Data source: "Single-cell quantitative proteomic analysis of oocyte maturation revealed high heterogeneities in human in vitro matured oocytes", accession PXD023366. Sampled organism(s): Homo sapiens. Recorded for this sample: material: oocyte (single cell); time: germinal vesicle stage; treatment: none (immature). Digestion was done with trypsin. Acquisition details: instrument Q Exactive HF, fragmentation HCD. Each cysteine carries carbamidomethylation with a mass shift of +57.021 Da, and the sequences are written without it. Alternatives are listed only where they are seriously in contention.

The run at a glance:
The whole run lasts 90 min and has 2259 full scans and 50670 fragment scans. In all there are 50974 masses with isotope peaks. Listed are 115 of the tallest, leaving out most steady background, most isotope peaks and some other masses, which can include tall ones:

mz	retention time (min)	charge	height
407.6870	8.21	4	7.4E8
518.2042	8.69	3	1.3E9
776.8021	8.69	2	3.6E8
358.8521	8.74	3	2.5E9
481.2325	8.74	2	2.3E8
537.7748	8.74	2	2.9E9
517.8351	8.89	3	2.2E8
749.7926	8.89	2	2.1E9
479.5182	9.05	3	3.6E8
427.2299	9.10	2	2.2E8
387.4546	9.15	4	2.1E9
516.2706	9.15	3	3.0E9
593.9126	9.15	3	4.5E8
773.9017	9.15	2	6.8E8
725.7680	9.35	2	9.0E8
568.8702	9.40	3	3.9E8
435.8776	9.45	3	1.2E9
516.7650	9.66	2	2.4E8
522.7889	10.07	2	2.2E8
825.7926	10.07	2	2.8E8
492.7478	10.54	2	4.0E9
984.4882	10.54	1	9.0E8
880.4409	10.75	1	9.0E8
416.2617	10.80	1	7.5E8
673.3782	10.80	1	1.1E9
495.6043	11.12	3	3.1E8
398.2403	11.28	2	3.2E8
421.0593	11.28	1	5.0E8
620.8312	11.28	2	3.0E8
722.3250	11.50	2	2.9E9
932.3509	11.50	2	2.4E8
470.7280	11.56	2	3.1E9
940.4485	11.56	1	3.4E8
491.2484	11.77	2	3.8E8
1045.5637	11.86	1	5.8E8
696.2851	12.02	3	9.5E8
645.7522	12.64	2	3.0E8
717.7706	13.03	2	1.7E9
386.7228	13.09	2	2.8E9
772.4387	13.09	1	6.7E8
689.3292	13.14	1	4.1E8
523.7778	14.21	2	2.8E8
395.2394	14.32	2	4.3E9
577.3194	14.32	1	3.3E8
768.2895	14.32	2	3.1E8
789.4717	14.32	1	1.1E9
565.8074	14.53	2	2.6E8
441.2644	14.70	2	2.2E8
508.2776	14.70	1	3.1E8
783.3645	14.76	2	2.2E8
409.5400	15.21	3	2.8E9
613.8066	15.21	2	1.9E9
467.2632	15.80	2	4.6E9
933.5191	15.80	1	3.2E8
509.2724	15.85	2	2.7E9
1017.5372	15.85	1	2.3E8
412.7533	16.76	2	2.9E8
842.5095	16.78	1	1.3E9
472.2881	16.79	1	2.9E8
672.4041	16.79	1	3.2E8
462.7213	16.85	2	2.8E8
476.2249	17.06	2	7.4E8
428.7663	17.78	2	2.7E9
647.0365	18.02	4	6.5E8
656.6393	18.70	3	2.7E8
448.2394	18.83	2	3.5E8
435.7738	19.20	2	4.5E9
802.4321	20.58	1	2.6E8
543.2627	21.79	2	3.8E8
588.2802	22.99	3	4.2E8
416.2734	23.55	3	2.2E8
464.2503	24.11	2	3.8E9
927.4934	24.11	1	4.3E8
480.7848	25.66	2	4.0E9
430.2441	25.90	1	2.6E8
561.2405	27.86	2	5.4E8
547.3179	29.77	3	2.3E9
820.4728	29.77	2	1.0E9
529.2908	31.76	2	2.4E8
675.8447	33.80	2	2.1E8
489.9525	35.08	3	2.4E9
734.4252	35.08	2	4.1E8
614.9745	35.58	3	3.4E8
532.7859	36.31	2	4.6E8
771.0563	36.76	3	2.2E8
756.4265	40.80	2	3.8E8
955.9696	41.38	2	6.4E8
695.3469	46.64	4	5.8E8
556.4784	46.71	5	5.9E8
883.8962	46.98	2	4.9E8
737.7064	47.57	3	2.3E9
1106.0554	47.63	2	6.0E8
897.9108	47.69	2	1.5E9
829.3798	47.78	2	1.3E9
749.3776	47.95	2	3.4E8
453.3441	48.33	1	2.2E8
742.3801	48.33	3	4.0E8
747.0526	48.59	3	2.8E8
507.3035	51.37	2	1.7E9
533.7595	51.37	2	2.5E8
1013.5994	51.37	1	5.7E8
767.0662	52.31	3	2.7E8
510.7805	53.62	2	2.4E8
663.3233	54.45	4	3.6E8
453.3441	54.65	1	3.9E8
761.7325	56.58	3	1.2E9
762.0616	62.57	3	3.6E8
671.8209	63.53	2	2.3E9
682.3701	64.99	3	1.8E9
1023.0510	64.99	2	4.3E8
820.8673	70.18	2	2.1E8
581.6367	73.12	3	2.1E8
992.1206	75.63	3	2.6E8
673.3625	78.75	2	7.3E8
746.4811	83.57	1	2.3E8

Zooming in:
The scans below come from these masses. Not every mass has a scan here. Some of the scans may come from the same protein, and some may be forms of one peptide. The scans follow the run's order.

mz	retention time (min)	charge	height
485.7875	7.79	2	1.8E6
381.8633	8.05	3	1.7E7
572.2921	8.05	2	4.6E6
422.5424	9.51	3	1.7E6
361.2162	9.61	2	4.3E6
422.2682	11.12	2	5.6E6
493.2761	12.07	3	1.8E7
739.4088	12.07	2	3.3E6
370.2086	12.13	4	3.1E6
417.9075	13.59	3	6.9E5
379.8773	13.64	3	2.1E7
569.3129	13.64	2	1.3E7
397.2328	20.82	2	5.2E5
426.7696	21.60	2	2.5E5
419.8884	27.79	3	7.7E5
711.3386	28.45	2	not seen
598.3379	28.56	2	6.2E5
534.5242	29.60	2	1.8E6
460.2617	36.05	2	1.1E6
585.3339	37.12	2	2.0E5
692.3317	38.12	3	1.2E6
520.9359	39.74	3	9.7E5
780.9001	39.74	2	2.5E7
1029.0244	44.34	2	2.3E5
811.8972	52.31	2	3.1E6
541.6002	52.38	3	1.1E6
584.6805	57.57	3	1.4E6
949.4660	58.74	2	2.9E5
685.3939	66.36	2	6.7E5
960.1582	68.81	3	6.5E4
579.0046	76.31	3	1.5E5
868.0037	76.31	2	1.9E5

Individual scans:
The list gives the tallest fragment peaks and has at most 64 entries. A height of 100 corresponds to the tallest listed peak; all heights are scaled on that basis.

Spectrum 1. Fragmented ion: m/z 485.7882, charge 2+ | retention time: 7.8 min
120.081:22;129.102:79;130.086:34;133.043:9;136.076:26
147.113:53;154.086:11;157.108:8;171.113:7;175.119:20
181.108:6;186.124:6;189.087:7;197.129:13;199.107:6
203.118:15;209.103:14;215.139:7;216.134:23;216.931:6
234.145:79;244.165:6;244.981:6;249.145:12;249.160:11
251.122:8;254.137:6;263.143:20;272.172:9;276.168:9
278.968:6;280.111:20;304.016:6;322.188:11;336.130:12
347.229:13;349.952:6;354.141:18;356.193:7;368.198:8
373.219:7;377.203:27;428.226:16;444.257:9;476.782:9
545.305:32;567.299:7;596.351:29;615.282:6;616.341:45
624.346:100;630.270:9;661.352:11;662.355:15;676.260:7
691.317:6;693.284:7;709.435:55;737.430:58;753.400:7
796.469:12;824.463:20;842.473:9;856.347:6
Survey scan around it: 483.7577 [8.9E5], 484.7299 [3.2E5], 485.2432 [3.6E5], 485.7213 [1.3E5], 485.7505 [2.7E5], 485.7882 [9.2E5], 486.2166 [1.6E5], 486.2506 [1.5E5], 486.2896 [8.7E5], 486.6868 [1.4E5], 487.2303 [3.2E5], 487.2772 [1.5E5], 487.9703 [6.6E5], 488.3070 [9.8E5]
What it could be:
1. RPSSPVISK	high
What each peak is:
129.102 y1-H2O
130.086 y1-NH3
147.113 y1
215.139 y4-NH3++
216.134 y2-H2O
234.145 y2
254.137 b5-H2O++
263.143 b5++
347.229 y3
428.226 b4
476.782 p-H2O++
596.351 a6
624.346 b6
709.435 a7
737.430 b7
796.469 a8
824.463 b8

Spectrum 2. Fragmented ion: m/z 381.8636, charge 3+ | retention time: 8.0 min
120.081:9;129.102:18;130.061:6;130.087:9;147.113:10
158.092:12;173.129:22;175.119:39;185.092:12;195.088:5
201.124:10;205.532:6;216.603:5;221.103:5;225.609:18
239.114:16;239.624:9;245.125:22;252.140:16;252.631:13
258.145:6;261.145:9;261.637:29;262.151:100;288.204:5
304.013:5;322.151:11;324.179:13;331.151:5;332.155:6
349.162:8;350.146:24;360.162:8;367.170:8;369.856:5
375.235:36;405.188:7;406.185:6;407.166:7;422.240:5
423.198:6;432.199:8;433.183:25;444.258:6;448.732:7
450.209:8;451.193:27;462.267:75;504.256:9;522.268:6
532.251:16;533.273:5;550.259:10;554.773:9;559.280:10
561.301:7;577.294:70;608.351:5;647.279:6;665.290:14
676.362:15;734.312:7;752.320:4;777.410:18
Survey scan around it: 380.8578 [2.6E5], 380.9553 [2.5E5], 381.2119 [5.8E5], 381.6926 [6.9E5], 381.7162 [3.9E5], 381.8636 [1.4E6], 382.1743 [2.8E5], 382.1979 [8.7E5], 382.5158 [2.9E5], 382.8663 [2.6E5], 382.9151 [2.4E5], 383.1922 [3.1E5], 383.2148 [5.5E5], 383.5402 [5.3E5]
What it could be:
1. QTHTVDSLSR	high
What each peak is:
158.092 y1-NH3
173.129 internal TV-CO
175.119 y1
201.124 internal TV
221.103 internal TH-H2O
225.609 b4-H2O++
239.114 internal TH
245.125 y2-NH3
262.151 y2
349.162 b3-H2O
350.146 b3-NH3
367.170 b3
375.235 y3
444.258 y4-H2O
448.732 y8-H2O++
450.209 b4-H2O
451.193 b4-NH3
462.267 y4
550.259 b5-NH3
559.280 y5-H2O
577.294 y5
665.290 b6-NH3
676.362 y6
752.320 b7-NH3
777.410 y7

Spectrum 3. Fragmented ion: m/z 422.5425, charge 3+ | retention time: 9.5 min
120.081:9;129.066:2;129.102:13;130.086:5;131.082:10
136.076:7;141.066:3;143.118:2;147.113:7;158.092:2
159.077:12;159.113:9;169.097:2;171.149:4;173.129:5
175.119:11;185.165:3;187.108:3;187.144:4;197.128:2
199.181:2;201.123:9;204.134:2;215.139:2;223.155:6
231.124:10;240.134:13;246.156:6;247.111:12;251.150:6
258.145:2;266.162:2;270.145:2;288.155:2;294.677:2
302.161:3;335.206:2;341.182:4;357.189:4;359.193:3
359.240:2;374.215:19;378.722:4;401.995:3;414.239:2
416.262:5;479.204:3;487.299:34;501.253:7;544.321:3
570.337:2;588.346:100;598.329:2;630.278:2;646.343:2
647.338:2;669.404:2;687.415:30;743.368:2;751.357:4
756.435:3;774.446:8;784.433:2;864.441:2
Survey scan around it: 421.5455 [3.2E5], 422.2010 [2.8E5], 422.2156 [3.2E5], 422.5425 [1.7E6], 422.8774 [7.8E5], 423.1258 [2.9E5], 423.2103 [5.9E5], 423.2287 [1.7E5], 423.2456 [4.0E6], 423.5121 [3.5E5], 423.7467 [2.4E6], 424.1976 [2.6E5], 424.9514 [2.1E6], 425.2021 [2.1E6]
What it could be: no confident match

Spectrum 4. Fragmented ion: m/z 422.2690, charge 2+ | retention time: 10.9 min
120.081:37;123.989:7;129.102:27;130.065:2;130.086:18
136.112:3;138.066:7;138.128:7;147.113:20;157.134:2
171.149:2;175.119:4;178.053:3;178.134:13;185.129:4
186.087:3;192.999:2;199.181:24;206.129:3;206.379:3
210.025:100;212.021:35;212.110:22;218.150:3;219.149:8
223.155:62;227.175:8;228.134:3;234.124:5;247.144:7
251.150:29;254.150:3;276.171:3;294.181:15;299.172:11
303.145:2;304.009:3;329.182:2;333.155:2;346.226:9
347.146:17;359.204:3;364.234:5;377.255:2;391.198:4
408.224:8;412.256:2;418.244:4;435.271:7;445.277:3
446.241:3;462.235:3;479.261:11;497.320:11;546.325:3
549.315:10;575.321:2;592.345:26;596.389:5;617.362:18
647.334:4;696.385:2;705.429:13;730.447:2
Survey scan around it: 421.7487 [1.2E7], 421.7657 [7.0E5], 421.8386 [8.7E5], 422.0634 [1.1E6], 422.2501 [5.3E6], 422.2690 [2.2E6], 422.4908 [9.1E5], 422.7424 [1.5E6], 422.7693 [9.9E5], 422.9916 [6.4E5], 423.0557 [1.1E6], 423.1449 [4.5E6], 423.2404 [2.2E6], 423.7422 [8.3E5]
What it could be:
1. LIATVQAK	fairly high
What each peak is:
129.102 y1-H2O
130.086 y1-NH3
147.113 y1
199.181 a2
218.150 y2
227.175 b2
329.182 y3-NH3
445.277 y4
546.325 y5
617.362 y6
730.447 y7

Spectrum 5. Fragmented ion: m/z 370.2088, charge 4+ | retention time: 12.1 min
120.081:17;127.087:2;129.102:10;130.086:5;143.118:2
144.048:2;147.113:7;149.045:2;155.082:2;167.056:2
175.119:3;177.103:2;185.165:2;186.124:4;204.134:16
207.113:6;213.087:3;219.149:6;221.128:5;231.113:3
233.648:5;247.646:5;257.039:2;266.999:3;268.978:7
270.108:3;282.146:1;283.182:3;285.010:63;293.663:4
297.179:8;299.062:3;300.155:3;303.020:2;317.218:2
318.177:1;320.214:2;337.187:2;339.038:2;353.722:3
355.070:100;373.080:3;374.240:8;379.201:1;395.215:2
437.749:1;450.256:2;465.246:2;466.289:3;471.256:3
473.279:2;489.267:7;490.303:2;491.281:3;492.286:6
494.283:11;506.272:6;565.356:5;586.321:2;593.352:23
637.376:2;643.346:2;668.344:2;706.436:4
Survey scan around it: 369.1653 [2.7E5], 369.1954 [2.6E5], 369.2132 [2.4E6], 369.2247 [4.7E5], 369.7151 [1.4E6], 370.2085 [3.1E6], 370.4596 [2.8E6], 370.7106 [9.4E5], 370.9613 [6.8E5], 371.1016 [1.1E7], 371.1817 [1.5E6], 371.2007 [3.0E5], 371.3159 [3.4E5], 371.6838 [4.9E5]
What it could be:
1. RHTVVLEGPDGIGK	high
What each peak is:
129.102 y1-H2O
130.086 y1-NH3
147.113 y1
186.124 y2-H2O
204.134 y2
247.646 b4++
270.108 internal GPD
282.146 internal LEG-H2O
293.663 y6++
297.179 b5++
300.155 internal LEG
317.218 y3
353.722 b6++
374.240 y4
395.215 b3
437.749 b8-H2O++
466.289 a4
471.256 y5-H2O
489.267 y5
494.283 b4
565.356 a5
586.321 y6
593.352 b5
643.346 y7
706.436 b6

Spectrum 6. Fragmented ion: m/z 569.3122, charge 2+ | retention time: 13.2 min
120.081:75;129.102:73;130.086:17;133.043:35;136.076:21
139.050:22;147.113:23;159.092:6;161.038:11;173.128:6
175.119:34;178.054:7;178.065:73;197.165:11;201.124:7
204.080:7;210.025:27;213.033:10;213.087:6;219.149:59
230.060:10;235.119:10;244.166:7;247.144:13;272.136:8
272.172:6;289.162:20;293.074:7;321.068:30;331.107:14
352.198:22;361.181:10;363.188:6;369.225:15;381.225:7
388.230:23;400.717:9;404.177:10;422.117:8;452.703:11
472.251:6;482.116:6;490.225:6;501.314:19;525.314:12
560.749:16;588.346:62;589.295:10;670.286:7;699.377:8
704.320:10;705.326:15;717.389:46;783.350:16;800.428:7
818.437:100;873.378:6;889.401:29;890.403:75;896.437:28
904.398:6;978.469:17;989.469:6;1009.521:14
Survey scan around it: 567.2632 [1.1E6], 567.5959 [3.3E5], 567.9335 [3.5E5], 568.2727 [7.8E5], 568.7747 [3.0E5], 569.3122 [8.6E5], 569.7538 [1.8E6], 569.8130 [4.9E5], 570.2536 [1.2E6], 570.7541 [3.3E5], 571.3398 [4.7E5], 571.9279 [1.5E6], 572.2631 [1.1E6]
What it could be:
1. KLLGFSESEK	fairly high
What each peak is:
120.081 imm(F)
129.102 y1-H2O
130.086 y1-NH3
147.113 y1
363.188 y3
783.350 y7
896.437 y8
1009.521 y9

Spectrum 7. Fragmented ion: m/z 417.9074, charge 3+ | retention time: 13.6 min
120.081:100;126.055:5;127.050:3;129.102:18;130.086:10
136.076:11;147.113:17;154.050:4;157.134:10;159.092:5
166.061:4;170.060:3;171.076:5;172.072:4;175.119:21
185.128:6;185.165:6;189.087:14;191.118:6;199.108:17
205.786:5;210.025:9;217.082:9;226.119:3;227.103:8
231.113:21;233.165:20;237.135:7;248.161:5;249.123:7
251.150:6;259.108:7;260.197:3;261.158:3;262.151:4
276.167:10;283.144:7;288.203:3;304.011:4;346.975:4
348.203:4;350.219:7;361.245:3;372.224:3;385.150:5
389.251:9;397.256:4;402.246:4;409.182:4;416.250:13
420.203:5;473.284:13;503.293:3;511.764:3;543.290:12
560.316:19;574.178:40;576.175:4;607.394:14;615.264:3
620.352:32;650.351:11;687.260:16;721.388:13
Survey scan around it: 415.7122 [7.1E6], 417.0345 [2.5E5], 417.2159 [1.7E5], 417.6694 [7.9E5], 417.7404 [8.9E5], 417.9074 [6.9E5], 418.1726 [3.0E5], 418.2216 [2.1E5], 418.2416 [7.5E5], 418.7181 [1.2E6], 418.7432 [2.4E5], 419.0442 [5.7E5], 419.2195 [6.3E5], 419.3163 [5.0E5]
What it could be:
1. LVHLEGNQLTK	fairly high
What each peak is:
129.102 y1-H2O
130.086 y1-NH3
147.113 y1
185.165 a2
248.161 y2
350.219 b3
361.245 y3
511.764 y9-NH3++

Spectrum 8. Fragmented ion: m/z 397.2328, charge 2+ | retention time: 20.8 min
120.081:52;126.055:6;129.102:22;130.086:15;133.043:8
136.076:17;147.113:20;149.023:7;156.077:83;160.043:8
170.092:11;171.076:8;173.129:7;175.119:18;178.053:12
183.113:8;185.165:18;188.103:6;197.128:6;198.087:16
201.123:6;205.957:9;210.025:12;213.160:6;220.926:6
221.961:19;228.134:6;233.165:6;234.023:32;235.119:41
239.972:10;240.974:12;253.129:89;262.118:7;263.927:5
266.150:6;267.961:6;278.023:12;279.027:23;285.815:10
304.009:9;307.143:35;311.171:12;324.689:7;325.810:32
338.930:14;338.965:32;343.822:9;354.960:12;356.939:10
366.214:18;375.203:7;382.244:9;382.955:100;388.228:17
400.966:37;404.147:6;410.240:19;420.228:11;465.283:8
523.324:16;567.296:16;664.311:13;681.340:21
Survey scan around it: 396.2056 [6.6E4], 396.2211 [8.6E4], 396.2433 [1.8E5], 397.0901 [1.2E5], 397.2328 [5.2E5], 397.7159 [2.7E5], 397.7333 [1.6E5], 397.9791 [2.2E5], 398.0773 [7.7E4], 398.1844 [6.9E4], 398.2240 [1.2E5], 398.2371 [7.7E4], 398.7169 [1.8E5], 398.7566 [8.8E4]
What it could be:
1. QSLVLPH	fairly high
What each peak is:
156.077 y1
188.103 a2
198.087 b2-H2O
235.119 y2-H2O
253.129 y2
311.171 b3-H2O
366.214 y3
388.228 p-H2O++
410.240 b4-H2O
465.283 y4
523.324 b5-H2O

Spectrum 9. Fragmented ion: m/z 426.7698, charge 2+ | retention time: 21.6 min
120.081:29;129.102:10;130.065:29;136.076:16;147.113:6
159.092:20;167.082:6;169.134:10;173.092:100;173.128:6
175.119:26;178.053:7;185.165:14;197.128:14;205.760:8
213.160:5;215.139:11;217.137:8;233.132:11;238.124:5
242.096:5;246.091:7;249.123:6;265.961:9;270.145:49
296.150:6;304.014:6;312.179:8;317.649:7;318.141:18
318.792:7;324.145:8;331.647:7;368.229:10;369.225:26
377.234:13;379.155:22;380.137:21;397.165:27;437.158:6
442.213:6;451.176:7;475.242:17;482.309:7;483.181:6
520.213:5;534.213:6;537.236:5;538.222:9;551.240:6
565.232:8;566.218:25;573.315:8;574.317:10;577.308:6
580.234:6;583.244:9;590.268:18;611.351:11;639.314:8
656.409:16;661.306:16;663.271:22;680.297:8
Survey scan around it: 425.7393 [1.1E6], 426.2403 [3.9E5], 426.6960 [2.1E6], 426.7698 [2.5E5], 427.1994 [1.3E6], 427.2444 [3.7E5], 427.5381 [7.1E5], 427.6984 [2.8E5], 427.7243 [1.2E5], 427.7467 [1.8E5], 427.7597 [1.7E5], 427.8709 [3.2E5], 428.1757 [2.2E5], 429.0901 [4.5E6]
What it could be:
1. VPGTLLPR	fairly high
What each peak is:
169.134 a2
175.119 y1
197.128 b2
368.229 y3-NH3
377.234 y7++
656.409 y6

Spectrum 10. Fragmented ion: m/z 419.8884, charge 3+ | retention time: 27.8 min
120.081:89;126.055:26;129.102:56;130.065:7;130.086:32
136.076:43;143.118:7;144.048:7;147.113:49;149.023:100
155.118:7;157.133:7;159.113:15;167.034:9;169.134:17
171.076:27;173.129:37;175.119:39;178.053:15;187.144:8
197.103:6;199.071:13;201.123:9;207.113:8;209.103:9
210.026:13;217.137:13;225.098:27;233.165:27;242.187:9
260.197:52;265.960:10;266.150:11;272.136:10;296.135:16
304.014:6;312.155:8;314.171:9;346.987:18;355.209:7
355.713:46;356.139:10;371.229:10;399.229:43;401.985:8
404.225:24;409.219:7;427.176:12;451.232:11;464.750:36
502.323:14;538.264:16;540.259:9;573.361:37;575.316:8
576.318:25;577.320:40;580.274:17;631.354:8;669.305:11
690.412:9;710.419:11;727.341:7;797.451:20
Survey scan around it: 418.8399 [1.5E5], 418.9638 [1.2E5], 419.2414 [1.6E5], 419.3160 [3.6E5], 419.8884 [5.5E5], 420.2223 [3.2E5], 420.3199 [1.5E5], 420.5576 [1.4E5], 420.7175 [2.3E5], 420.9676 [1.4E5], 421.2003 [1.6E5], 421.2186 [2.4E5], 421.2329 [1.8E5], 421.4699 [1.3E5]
What it could be:
1. ESLMSHAIELK	high
What each peak is:
129.102 y1-H2O
130.086 y1-NH3
147.113 y1
199.071 b2-H2O
242.187 y2-H2O
260.197 y2
296.135 internal SHA
312.155 b3-H2O
314.171 internal AIE
355.713 y6++
356.139 internal MSH
371.229 y3-H2O
399.229 y7++
409.219 internal SHAI
427.176 internal MSHA
451.232 internal HAIE
464.750 y8++
502.323 y4
573.361 y5
710.419 y6
797.451 y7

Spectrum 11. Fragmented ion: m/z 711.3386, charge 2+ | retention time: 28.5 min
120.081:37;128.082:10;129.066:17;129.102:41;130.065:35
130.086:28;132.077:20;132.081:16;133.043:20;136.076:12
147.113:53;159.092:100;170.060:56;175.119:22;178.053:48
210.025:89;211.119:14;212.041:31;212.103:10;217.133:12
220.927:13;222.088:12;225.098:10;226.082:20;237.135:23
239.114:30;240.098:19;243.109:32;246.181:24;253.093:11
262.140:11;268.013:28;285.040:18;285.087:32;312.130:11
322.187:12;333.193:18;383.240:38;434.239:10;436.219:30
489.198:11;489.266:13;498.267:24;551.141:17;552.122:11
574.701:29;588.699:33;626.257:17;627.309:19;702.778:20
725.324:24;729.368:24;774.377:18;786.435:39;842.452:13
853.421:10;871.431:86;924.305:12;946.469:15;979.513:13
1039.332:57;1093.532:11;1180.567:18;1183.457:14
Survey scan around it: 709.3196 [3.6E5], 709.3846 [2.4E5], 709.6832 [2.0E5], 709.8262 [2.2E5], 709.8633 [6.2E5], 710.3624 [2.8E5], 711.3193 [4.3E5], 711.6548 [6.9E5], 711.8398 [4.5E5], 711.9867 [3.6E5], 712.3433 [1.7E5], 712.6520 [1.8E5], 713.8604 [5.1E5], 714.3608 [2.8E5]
What it could be: unidentified

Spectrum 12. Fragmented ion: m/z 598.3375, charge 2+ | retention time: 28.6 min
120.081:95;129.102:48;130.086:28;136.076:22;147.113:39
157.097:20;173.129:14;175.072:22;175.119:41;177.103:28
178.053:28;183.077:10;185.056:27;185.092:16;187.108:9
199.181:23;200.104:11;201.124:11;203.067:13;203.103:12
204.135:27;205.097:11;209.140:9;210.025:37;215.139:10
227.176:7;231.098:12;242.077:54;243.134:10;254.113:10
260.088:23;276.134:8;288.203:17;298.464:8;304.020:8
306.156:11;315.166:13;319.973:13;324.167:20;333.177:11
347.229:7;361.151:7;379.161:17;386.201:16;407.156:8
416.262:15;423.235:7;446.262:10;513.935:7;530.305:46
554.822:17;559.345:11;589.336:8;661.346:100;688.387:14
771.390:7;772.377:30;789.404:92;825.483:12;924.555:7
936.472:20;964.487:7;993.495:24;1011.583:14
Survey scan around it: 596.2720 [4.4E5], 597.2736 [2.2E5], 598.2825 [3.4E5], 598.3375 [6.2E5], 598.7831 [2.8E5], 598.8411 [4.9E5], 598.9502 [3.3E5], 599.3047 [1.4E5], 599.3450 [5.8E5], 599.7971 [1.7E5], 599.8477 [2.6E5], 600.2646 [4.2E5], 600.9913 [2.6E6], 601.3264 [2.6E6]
What it could be:
1. SPSVDHLLSIK	fairly high
What each peak is:
129.102 y1-H2O
130.086 y1-NH3
147.113 y1
157.097 a2
185.092 b2
254.113 b3-H2O
347.229 y3
554.822 y10++
589.336 p-H2O++
825.483 y7
924.555 y8
936.472 b9
1011.583 y9

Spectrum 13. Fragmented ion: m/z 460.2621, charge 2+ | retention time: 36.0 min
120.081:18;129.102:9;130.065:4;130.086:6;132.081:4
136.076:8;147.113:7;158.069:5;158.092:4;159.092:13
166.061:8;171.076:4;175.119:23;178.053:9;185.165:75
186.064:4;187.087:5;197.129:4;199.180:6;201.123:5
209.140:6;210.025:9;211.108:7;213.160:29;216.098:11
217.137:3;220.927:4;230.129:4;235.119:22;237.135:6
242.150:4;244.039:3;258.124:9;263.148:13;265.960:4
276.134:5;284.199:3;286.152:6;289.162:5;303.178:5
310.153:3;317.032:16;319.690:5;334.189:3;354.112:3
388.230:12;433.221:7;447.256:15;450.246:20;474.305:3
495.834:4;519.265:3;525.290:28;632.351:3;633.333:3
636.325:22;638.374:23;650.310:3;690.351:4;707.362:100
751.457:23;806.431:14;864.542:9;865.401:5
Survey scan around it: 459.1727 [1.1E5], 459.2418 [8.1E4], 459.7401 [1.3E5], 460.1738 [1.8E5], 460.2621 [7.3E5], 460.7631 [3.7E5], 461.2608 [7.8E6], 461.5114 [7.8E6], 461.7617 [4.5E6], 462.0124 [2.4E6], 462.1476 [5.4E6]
What it could be:
1. LVAWFQR	high
What each peak is:
120.081 imm(F)
158.092 y1-NH3
159.092 imm(W)
175.119 y1
185.165 a2
213.160 b2
230.129 internal AW-CO
258.124 internal AW
276.134 internal FQ
284.199 b3
286.152 y2-NH3
303.178 y2
310.153 y4-NH3++
433.221 y3-NH3
450.246 y3
636.325 y4
707.362 y5
806.431 y6
Looks chimeric with: IPHVQGMSQILIHVNR, 4+, precursor 461.26. Ions: y2 289.162, y3 388.230, y4 525.290, b6 632.351, y5 638.374, y6 751.457, y7 864.542

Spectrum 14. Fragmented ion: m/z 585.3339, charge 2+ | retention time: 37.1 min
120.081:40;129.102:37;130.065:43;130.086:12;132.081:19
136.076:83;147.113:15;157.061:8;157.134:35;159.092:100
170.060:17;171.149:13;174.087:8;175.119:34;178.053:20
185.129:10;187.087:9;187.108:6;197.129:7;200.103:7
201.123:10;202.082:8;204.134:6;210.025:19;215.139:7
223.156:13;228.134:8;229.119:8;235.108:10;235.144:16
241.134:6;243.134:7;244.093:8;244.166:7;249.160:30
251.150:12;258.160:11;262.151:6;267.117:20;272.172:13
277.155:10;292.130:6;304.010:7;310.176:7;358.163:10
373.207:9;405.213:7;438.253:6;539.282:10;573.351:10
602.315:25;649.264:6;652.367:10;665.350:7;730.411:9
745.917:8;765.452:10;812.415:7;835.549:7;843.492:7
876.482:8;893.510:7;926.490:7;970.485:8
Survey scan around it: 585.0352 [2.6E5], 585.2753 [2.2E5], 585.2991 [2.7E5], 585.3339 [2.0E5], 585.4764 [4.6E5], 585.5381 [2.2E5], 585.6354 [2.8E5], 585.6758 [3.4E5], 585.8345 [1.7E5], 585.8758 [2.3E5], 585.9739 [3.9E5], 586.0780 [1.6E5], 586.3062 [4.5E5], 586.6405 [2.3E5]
What it could be:
1. LYQLLTQYK	high
What each peak is:
129.102 y1-H2O
130.086 y1-NH3
136.076 imm(Y)
147.113 y1
249.160 a2
277.155 b2
310.176 y2
405.213 b3
438.253 y7-H2O++
539.282 y4
652.367 y5
765.452 y6
876.482 y7-NH3
893.510 y7

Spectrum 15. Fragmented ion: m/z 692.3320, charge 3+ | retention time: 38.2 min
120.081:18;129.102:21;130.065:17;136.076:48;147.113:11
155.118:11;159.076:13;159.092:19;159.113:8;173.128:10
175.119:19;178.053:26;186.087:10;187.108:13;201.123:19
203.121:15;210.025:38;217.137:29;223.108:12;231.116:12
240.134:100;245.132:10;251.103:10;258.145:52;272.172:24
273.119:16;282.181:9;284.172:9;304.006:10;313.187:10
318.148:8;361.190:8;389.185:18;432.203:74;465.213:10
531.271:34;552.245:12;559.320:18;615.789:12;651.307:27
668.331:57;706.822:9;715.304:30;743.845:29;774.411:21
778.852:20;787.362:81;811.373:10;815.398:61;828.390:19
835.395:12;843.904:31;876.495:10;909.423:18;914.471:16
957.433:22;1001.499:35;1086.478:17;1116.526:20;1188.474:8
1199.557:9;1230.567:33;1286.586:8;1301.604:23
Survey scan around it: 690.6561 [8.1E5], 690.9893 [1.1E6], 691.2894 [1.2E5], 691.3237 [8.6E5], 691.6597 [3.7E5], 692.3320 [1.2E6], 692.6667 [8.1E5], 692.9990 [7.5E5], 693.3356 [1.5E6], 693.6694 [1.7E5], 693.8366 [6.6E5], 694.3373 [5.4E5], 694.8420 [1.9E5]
What it could be:
1. ASVMLSGQANDSVFHVCPR	high
What each peak is:
120.081 imm(F)
159.076 b2
159.113 internal SV-CO
173.128 internal LS-CO
175.119 y1
186.087 internal GQ
187.108 internal SV
201.123 internal LS
203.121 internal VM-CO
217.137 internal ML-CO
231.116 internal VM
240.134 b3-H2O
245.132 internal ML
258.145 b3
272.172 y2
273.119 internal SGQ
318.148 internal SVM
361.190 a4
389.185 b4
432.203 y3
531.271 y4
615.789 y10++
651.307 y11++
668.331 y5
706.822 y12-NH3++
743.845 y13++
778.852 y14-NH3++
787.362 y14++
815.398 y6
828.390 b9-NH3
835.395 y15-NH3++
843.904 y15++
909.423 y16++
914.471 y7
1001.499 y8
1116.526 y9
1230.567 y10
1301.604 y11

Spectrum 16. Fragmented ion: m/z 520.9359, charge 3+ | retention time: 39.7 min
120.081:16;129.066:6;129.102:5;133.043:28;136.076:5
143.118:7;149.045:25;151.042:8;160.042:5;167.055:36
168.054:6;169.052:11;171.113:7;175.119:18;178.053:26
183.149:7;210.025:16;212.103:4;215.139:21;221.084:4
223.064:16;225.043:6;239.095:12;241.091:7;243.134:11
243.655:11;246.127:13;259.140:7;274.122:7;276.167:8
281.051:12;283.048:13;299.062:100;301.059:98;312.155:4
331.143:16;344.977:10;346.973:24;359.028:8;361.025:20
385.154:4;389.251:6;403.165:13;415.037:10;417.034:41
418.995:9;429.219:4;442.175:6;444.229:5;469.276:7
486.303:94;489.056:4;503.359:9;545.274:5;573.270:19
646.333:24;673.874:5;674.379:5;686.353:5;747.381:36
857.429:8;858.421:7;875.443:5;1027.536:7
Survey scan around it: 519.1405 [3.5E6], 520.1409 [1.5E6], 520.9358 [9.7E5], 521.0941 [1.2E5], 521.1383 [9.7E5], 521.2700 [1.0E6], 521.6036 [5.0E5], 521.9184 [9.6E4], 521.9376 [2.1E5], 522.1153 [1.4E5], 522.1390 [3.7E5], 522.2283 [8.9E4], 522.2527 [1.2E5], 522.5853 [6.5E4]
What it could be:
1. LECLGLQTCPITR	high
What each peak is:
133.043 imm(C(cam))
175.119 y1
215.139 a2
243.134 b2
243.655 y4++
259.140 y2-NH3
276.167 y2
331.143 internal CLG
385.154 b3-H2O
389.251 y3
403.165 b3
429.219 y7-H2O++
444.229 internal CLGL
469.276 y4-NH3
486.303 y4
545.274 a5
573.270 b5
646.333 y5
686.353 b6
747.381 y6
857.429 y7-H2O
858.421 y7-NH3
875.443 y7
1027.536 y9-H2O

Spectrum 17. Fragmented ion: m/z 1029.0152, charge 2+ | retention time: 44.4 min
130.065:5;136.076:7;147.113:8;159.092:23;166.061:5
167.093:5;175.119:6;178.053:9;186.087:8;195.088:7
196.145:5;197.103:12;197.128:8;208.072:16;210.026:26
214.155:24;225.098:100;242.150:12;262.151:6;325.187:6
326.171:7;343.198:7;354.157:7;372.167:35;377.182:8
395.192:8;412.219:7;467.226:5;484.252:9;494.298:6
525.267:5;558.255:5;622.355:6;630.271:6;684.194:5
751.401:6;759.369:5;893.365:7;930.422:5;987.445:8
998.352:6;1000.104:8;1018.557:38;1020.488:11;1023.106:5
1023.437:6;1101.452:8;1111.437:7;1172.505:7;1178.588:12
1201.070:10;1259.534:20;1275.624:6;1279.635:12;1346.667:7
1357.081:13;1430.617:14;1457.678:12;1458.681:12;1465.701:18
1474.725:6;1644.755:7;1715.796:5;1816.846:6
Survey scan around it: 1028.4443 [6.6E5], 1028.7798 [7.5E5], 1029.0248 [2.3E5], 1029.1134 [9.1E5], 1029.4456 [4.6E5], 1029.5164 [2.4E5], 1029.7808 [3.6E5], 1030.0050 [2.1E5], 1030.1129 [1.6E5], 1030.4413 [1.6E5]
What it could be:
1. ANLNAVQANMPLNSEETLK	fairly high
What each peak is:
147.113 y1
186.087 b2
467.226 b5-NH3
484.252 b5
1275.624 y11
1346.667 y12
1474.725 y13

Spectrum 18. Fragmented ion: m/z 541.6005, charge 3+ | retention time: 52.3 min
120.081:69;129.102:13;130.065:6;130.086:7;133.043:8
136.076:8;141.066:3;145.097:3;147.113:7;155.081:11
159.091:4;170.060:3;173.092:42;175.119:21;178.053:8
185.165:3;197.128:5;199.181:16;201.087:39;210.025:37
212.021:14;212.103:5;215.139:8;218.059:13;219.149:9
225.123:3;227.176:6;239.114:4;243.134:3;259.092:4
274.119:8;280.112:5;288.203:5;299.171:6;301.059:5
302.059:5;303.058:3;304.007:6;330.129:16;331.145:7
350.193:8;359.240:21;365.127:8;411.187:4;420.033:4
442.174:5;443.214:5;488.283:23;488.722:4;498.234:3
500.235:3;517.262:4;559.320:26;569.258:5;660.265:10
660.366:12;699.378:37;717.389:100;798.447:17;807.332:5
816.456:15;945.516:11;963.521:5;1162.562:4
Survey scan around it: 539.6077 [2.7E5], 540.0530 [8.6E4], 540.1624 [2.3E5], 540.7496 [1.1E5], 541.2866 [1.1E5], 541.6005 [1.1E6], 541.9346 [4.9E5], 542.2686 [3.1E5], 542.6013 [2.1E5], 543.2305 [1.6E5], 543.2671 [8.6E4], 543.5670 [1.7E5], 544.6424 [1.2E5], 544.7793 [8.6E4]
What it could be:
1. AEELGCFVGTAEALR	high
What each peak is:
120.081 imm(F)
133.043 imm(C(cam))
173.092 a2
175.119 y1
201.087 b2
215.139 internal EL-CO
218.059 internal GC
225.123 internal EL-H2O
243.134 internal EL
259.092 internal EE
288.203 y2
330.129 b3
331.145 internal LGC
350.193 y7-H2O++
359.240 y3
365.127 internal GCF
443.214 b4
488.283 y4
500.235 b5
559.320 y5
660.265 b6
660.366 y6
699.378 y7-H2O
717.389 y7
798.447 y8-H2O
807.332 b7
816.456 y8
945.516 y9-H2O
963.521 y9
1162.562 y11-H2O

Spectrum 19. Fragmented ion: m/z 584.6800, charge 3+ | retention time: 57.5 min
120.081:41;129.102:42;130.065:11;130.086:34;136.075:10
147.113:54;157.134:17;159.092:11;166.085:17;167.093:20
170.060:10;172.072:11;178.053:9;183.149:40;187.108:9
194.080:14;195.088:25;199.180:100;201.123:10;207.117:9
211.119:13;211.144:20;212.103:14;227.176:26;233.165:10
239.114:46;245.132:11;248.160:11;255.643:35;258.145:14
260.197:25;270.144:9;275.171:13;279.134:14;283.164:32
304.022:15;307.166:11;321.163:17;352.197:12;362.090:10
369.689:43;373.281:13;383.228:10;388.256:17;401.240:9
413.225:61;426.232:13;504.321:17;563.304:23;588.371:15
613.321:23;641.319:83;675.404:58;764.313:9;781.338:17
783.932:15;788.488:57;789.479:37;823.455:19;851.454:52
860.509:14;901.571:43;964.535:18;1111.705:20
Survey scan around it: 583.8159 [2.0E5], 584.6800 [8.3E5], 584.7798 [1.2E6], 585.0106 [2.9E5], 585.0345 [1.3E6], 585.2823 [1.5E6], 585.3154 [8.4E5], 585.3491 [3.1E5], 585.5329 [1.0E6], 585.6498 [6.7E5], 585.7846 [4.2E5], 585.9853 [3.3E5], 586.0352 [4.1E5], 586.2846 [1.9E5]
What it could be:
1. QRQPMPIILSSLLQK	high
What each peak is:
129.102 y1-H2O
130.086 y1-NH3
147.113 y1
183.149 internal PI-CO
199.180 internal II-CO
201.123 internal LS
207.117 b3++
211.144 internal PI
227.176 internal II
255.643 b4++
258.145 y2-NH3
275.171 y2
321.163 b5++
369.689 b6++
388.256 y3
401.240 internal ILSS
413.225 b3
426.232 b7++
588.371 y5
613.321 a5
641.319 b5
675.404 y6
788.488 y7
823.455 a7
851.454 b7
901.571 y8
964.535 b8
1111.705 y10

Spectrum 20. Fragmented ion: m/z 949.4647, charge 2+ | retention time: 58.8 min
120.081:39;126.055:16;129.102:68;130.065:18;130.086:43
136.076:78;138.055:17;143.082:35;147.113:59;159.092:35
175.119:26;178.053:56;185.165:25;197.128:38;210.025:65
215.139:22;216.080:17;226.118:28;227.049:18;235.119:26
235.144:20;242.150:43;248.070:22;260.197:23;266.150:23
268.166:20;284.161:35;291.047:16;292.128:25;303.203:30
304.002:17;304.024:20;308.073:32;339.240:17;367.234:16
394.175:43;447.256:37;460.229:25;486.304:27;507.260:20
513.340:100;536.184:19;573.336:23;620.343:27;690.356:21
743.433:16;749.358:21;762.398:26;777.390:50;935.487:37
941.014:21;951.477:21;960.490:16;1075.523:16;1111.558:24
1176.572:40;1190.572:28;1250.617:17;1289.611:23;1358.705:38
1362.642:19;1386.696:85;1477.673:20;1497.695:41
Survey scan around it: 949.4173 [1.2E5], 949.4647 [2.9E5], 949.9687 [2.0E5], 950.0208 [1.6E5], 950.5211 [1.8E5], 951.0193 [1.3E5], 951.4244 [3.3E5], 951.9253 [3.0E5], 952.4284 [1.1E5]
What it could be:
1. LTSVSCDSISEVLLCSK	high
What each peak is:
129.102 y1-H2O
130.086 y1-NH3
147.113 y1
197.128 b2-H2O
215.139 b2
284.161 b3-H2O
394.175 y3
507.260 y4
620.343 y5
935.487 y8
1497.695 y13

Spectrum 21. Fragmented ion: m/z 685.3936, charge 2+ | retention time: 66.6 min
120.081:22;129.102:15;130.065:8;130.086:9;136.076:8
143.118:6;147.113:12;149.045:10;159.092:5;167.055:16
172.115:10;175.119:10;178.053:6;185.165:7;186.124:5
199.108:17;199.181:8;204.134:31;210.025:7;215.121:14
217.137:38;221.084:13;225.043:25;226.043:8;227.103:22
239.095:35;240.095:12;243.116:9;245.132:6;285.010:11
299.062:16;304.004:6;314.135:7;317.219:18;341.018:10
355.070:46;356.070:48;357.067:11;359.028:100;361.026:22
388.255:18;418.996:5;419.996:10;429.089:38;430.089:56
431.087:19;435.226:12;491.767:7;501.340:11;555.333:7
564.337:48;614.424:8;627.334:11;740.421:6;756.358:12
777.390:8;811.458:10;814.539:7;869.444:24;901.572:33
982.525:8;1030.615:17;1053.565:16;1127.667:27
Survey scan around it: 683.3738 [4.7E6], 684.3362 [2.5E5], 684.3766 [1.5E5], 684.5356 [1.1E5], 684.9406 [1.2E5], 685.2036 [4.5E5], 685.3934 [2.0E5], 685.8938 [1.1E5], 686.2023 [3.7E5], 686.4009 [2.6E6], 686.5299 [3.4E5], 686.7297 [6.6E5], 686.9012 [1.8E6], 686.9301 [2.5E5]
What it could be: none found

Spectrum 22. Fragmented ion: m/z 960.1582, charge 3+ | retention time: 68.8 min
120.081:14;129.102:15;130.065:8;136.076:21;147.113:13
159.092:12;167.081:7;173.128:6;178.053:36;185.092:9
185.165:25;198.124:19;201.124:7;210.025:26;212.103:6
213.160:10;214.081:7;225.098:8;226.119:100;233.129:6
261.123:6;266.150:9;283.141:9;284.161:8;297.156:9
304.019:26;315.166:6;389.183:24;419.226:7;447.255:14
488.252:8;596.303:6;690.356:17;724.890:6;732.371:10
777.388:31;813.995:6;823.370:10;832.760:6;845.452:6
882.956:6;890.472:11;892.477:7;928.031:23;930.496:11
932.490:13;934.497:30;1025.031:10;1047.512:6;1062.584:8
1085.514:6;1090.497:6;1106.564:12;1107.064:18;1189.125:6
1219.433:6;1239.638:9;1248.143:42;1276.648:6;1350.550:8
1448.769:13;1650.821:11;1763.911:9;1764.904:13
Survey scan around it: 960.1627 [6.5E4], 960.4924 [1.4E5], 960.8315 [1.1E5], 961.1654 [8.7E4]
What it could be:
1. GTPQPSVYWVLSDGTEVKPLQFTNSK	fairly high
What each peak is:
120.081 imm(F)
129.102 y1-H2O
136.076 imm(Y)
147.113 y1
159.092 imm(W)
266.150 internal PSV-H2O
284.161 internal PSV
419.226 y7++
596.303 y5
724.890 y13++
732.371 internal PSVYWV
934.497 y8
1025.031 y18++
1062.584 y9
1106.564 y19++
1107.064 y19++ 13C
1239.638 y22-NH3++
1248.143 y22++
1448.769 y13
1650.821 y15
1763.911 y16
1764.904 y16 13C

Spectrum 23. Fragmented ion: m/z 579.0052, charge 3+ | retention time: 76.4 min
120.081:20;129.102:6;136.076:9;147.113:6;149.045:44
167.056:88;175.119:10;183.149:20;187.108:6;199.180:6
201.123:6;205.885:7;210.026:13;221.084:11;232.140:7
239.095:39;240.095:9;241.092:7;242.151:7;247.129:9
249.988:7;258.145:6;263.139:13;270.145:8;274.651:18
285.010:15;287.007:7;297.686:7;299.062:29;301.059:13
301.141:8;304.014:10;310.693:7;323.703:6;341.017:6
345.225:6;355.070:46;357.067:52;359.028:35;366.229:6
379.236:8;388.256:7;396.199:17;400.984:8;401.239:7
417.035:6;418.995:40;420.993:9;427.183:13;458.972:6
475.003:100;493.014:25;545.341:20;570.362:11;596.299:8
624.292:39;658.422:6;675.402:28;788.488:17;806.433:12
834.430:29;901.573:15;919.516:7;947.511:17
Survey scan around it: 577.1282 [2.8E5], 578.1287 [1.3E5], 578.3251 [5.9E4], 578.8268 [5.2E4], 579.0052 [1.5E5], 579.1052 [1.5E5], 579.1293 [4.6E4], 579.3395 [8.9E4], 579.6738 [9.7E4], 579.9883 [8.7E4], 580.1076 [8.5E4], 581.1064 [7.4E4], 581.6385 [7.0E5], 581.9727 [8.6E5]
Relative to scan 19, the neutral mass is about 17.02 Da lighter. Recurring here: scan 19's y1, y3, y6, y7 and y8. Shifted by that mass, divided by the ion's charge: that scan's b3 to 396.199, b4++ to 247.129, b5 to 624.292, b7 to 834.430, b8 to 947.511.
What it could be:
1. (pyro)-QRQPMPIILSSLLQK	high
What each peak is:
129.102 y1-H2O
147.113 y1
247.129 b4++
258.145 y2-NH3
388.256 y3
396.199 b3
570.362 y5-H2O
596.299 a5
624.292 b5
675.402 y6
788.488 y7
806.433 a7
834.430 b7
901.573 y8
919.516 a8
947.511 b8

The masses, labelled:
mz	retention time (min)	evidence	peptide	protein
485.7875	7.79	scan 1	RPSSPVISK	MAP7D2 (or a close relative)
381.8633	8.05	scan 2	QTHTVDSLSR	UHRF1
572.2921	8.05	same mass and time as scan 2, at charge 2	QTHTVDSLSR	UHRF1
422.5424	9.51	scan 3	unlabelled	-
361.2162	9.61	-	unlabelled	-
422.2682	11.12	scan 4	LIATVQAK	STK31
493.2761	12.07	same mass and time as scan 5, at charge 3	RHTVVLEGPDGIGK	NLRP9
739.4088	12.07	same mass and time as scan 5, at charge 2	RHTVVLEGPDGIGK	NLRP9
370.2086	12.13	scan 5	RHTVVLEGPDGIGK	NLRP9
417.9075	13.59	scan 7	LVHLEGNQLTK	IGSF10
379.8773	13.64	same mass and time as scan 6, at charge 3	KLLGFSESEK	NLRP9
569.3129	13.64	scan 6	KLLGFSESEK	NLRP9
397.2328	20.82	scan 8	QSLVLPH	UHRF1
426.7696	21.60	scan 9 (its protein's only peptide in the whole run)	VPGTLLPR	AIDA (rests on one peptide)
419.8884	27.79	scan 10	ESLMSHAIELK	PLAA
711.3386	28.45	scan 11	unlabelled	-
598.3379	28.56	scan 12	SPSVDHLLSIK	STK31
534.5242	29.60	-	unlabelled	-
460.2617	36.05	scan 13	LVAWFQR	STK31
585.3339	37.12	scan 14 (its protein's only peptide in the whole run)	LYQLLTQYK	RMDN1 (rests on one peptide)
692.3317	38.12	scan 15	ASVMLSGQANDSVFHVCPR	MAP7D2
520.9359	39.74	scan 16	LECLGLQTCPITR	NLRP9
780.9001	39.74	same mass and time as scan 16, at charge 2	LECLGLQTCPITR	NLRP9
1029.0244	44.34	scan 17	ANLNAVQANMPLNSEETLK	STK31
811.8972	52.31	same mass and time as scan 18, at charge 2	AEELGCFVGTAEALR	OXT
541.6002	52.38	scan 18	AEELGCFVGTAEALR	OXT
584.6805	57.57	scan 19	QRQPMPIILSSLLQK	NLRP9
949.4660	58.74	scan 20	LTSVSCDSISEVLLCSK	NLRP9
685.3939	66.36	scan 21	unlabelled	-
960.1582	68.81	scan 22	GTPQPSVYWVLSDGTEVKPLQFTNSK	IGSF10
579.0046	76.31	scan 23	(pyro)-QRQPMPIILSSLLQK	NLRP9
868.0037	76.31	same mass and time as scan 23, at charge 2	(pyro)-QRQPMPIILSSLLQK	NLRP9

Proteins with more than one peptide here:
- Scans 1 and 15: 2 peptides of Isoform 2 of MAP7 domain-containing protein 2 (MAP7D2, Q96T17-2). These scans cover residues 228-246 and 328-336 of its 773 residues. 1 of the peptides could also come from a close relative.
- Scans 2 and 8: 2 peptides of E3 ubiquitin-protein ligase UHRF1 (UHRF1, Q96T88). These scans cover residues 12-21 and 75-81 of its 793 residues.
- Scans 4, 12, 13 and 17: 4 peptides of Serine/threonine-protein kinase 31 (STK31, Q9BXU1). These scans cover residues 523-529, 598-605, 623-633 and 815-833 of its 1019 residues.
- Scans 5, 6, 16, 19, 20 and 23: 5 peptides of NACHT, LRR and PYD domains-containing protein 9 (NLRP9, Q7RTR0). These scans cover residues 145-158, 249-263, 294-303, 783-799 and 887-899 of its 991 residues.
- Scans 7 and 22: 2 peptides of Immunoglobulin superfamily member 10 (IGSF10, Q6WRI0). These scans cover residues 157-167 and 1868-1893 of its 2623 residues.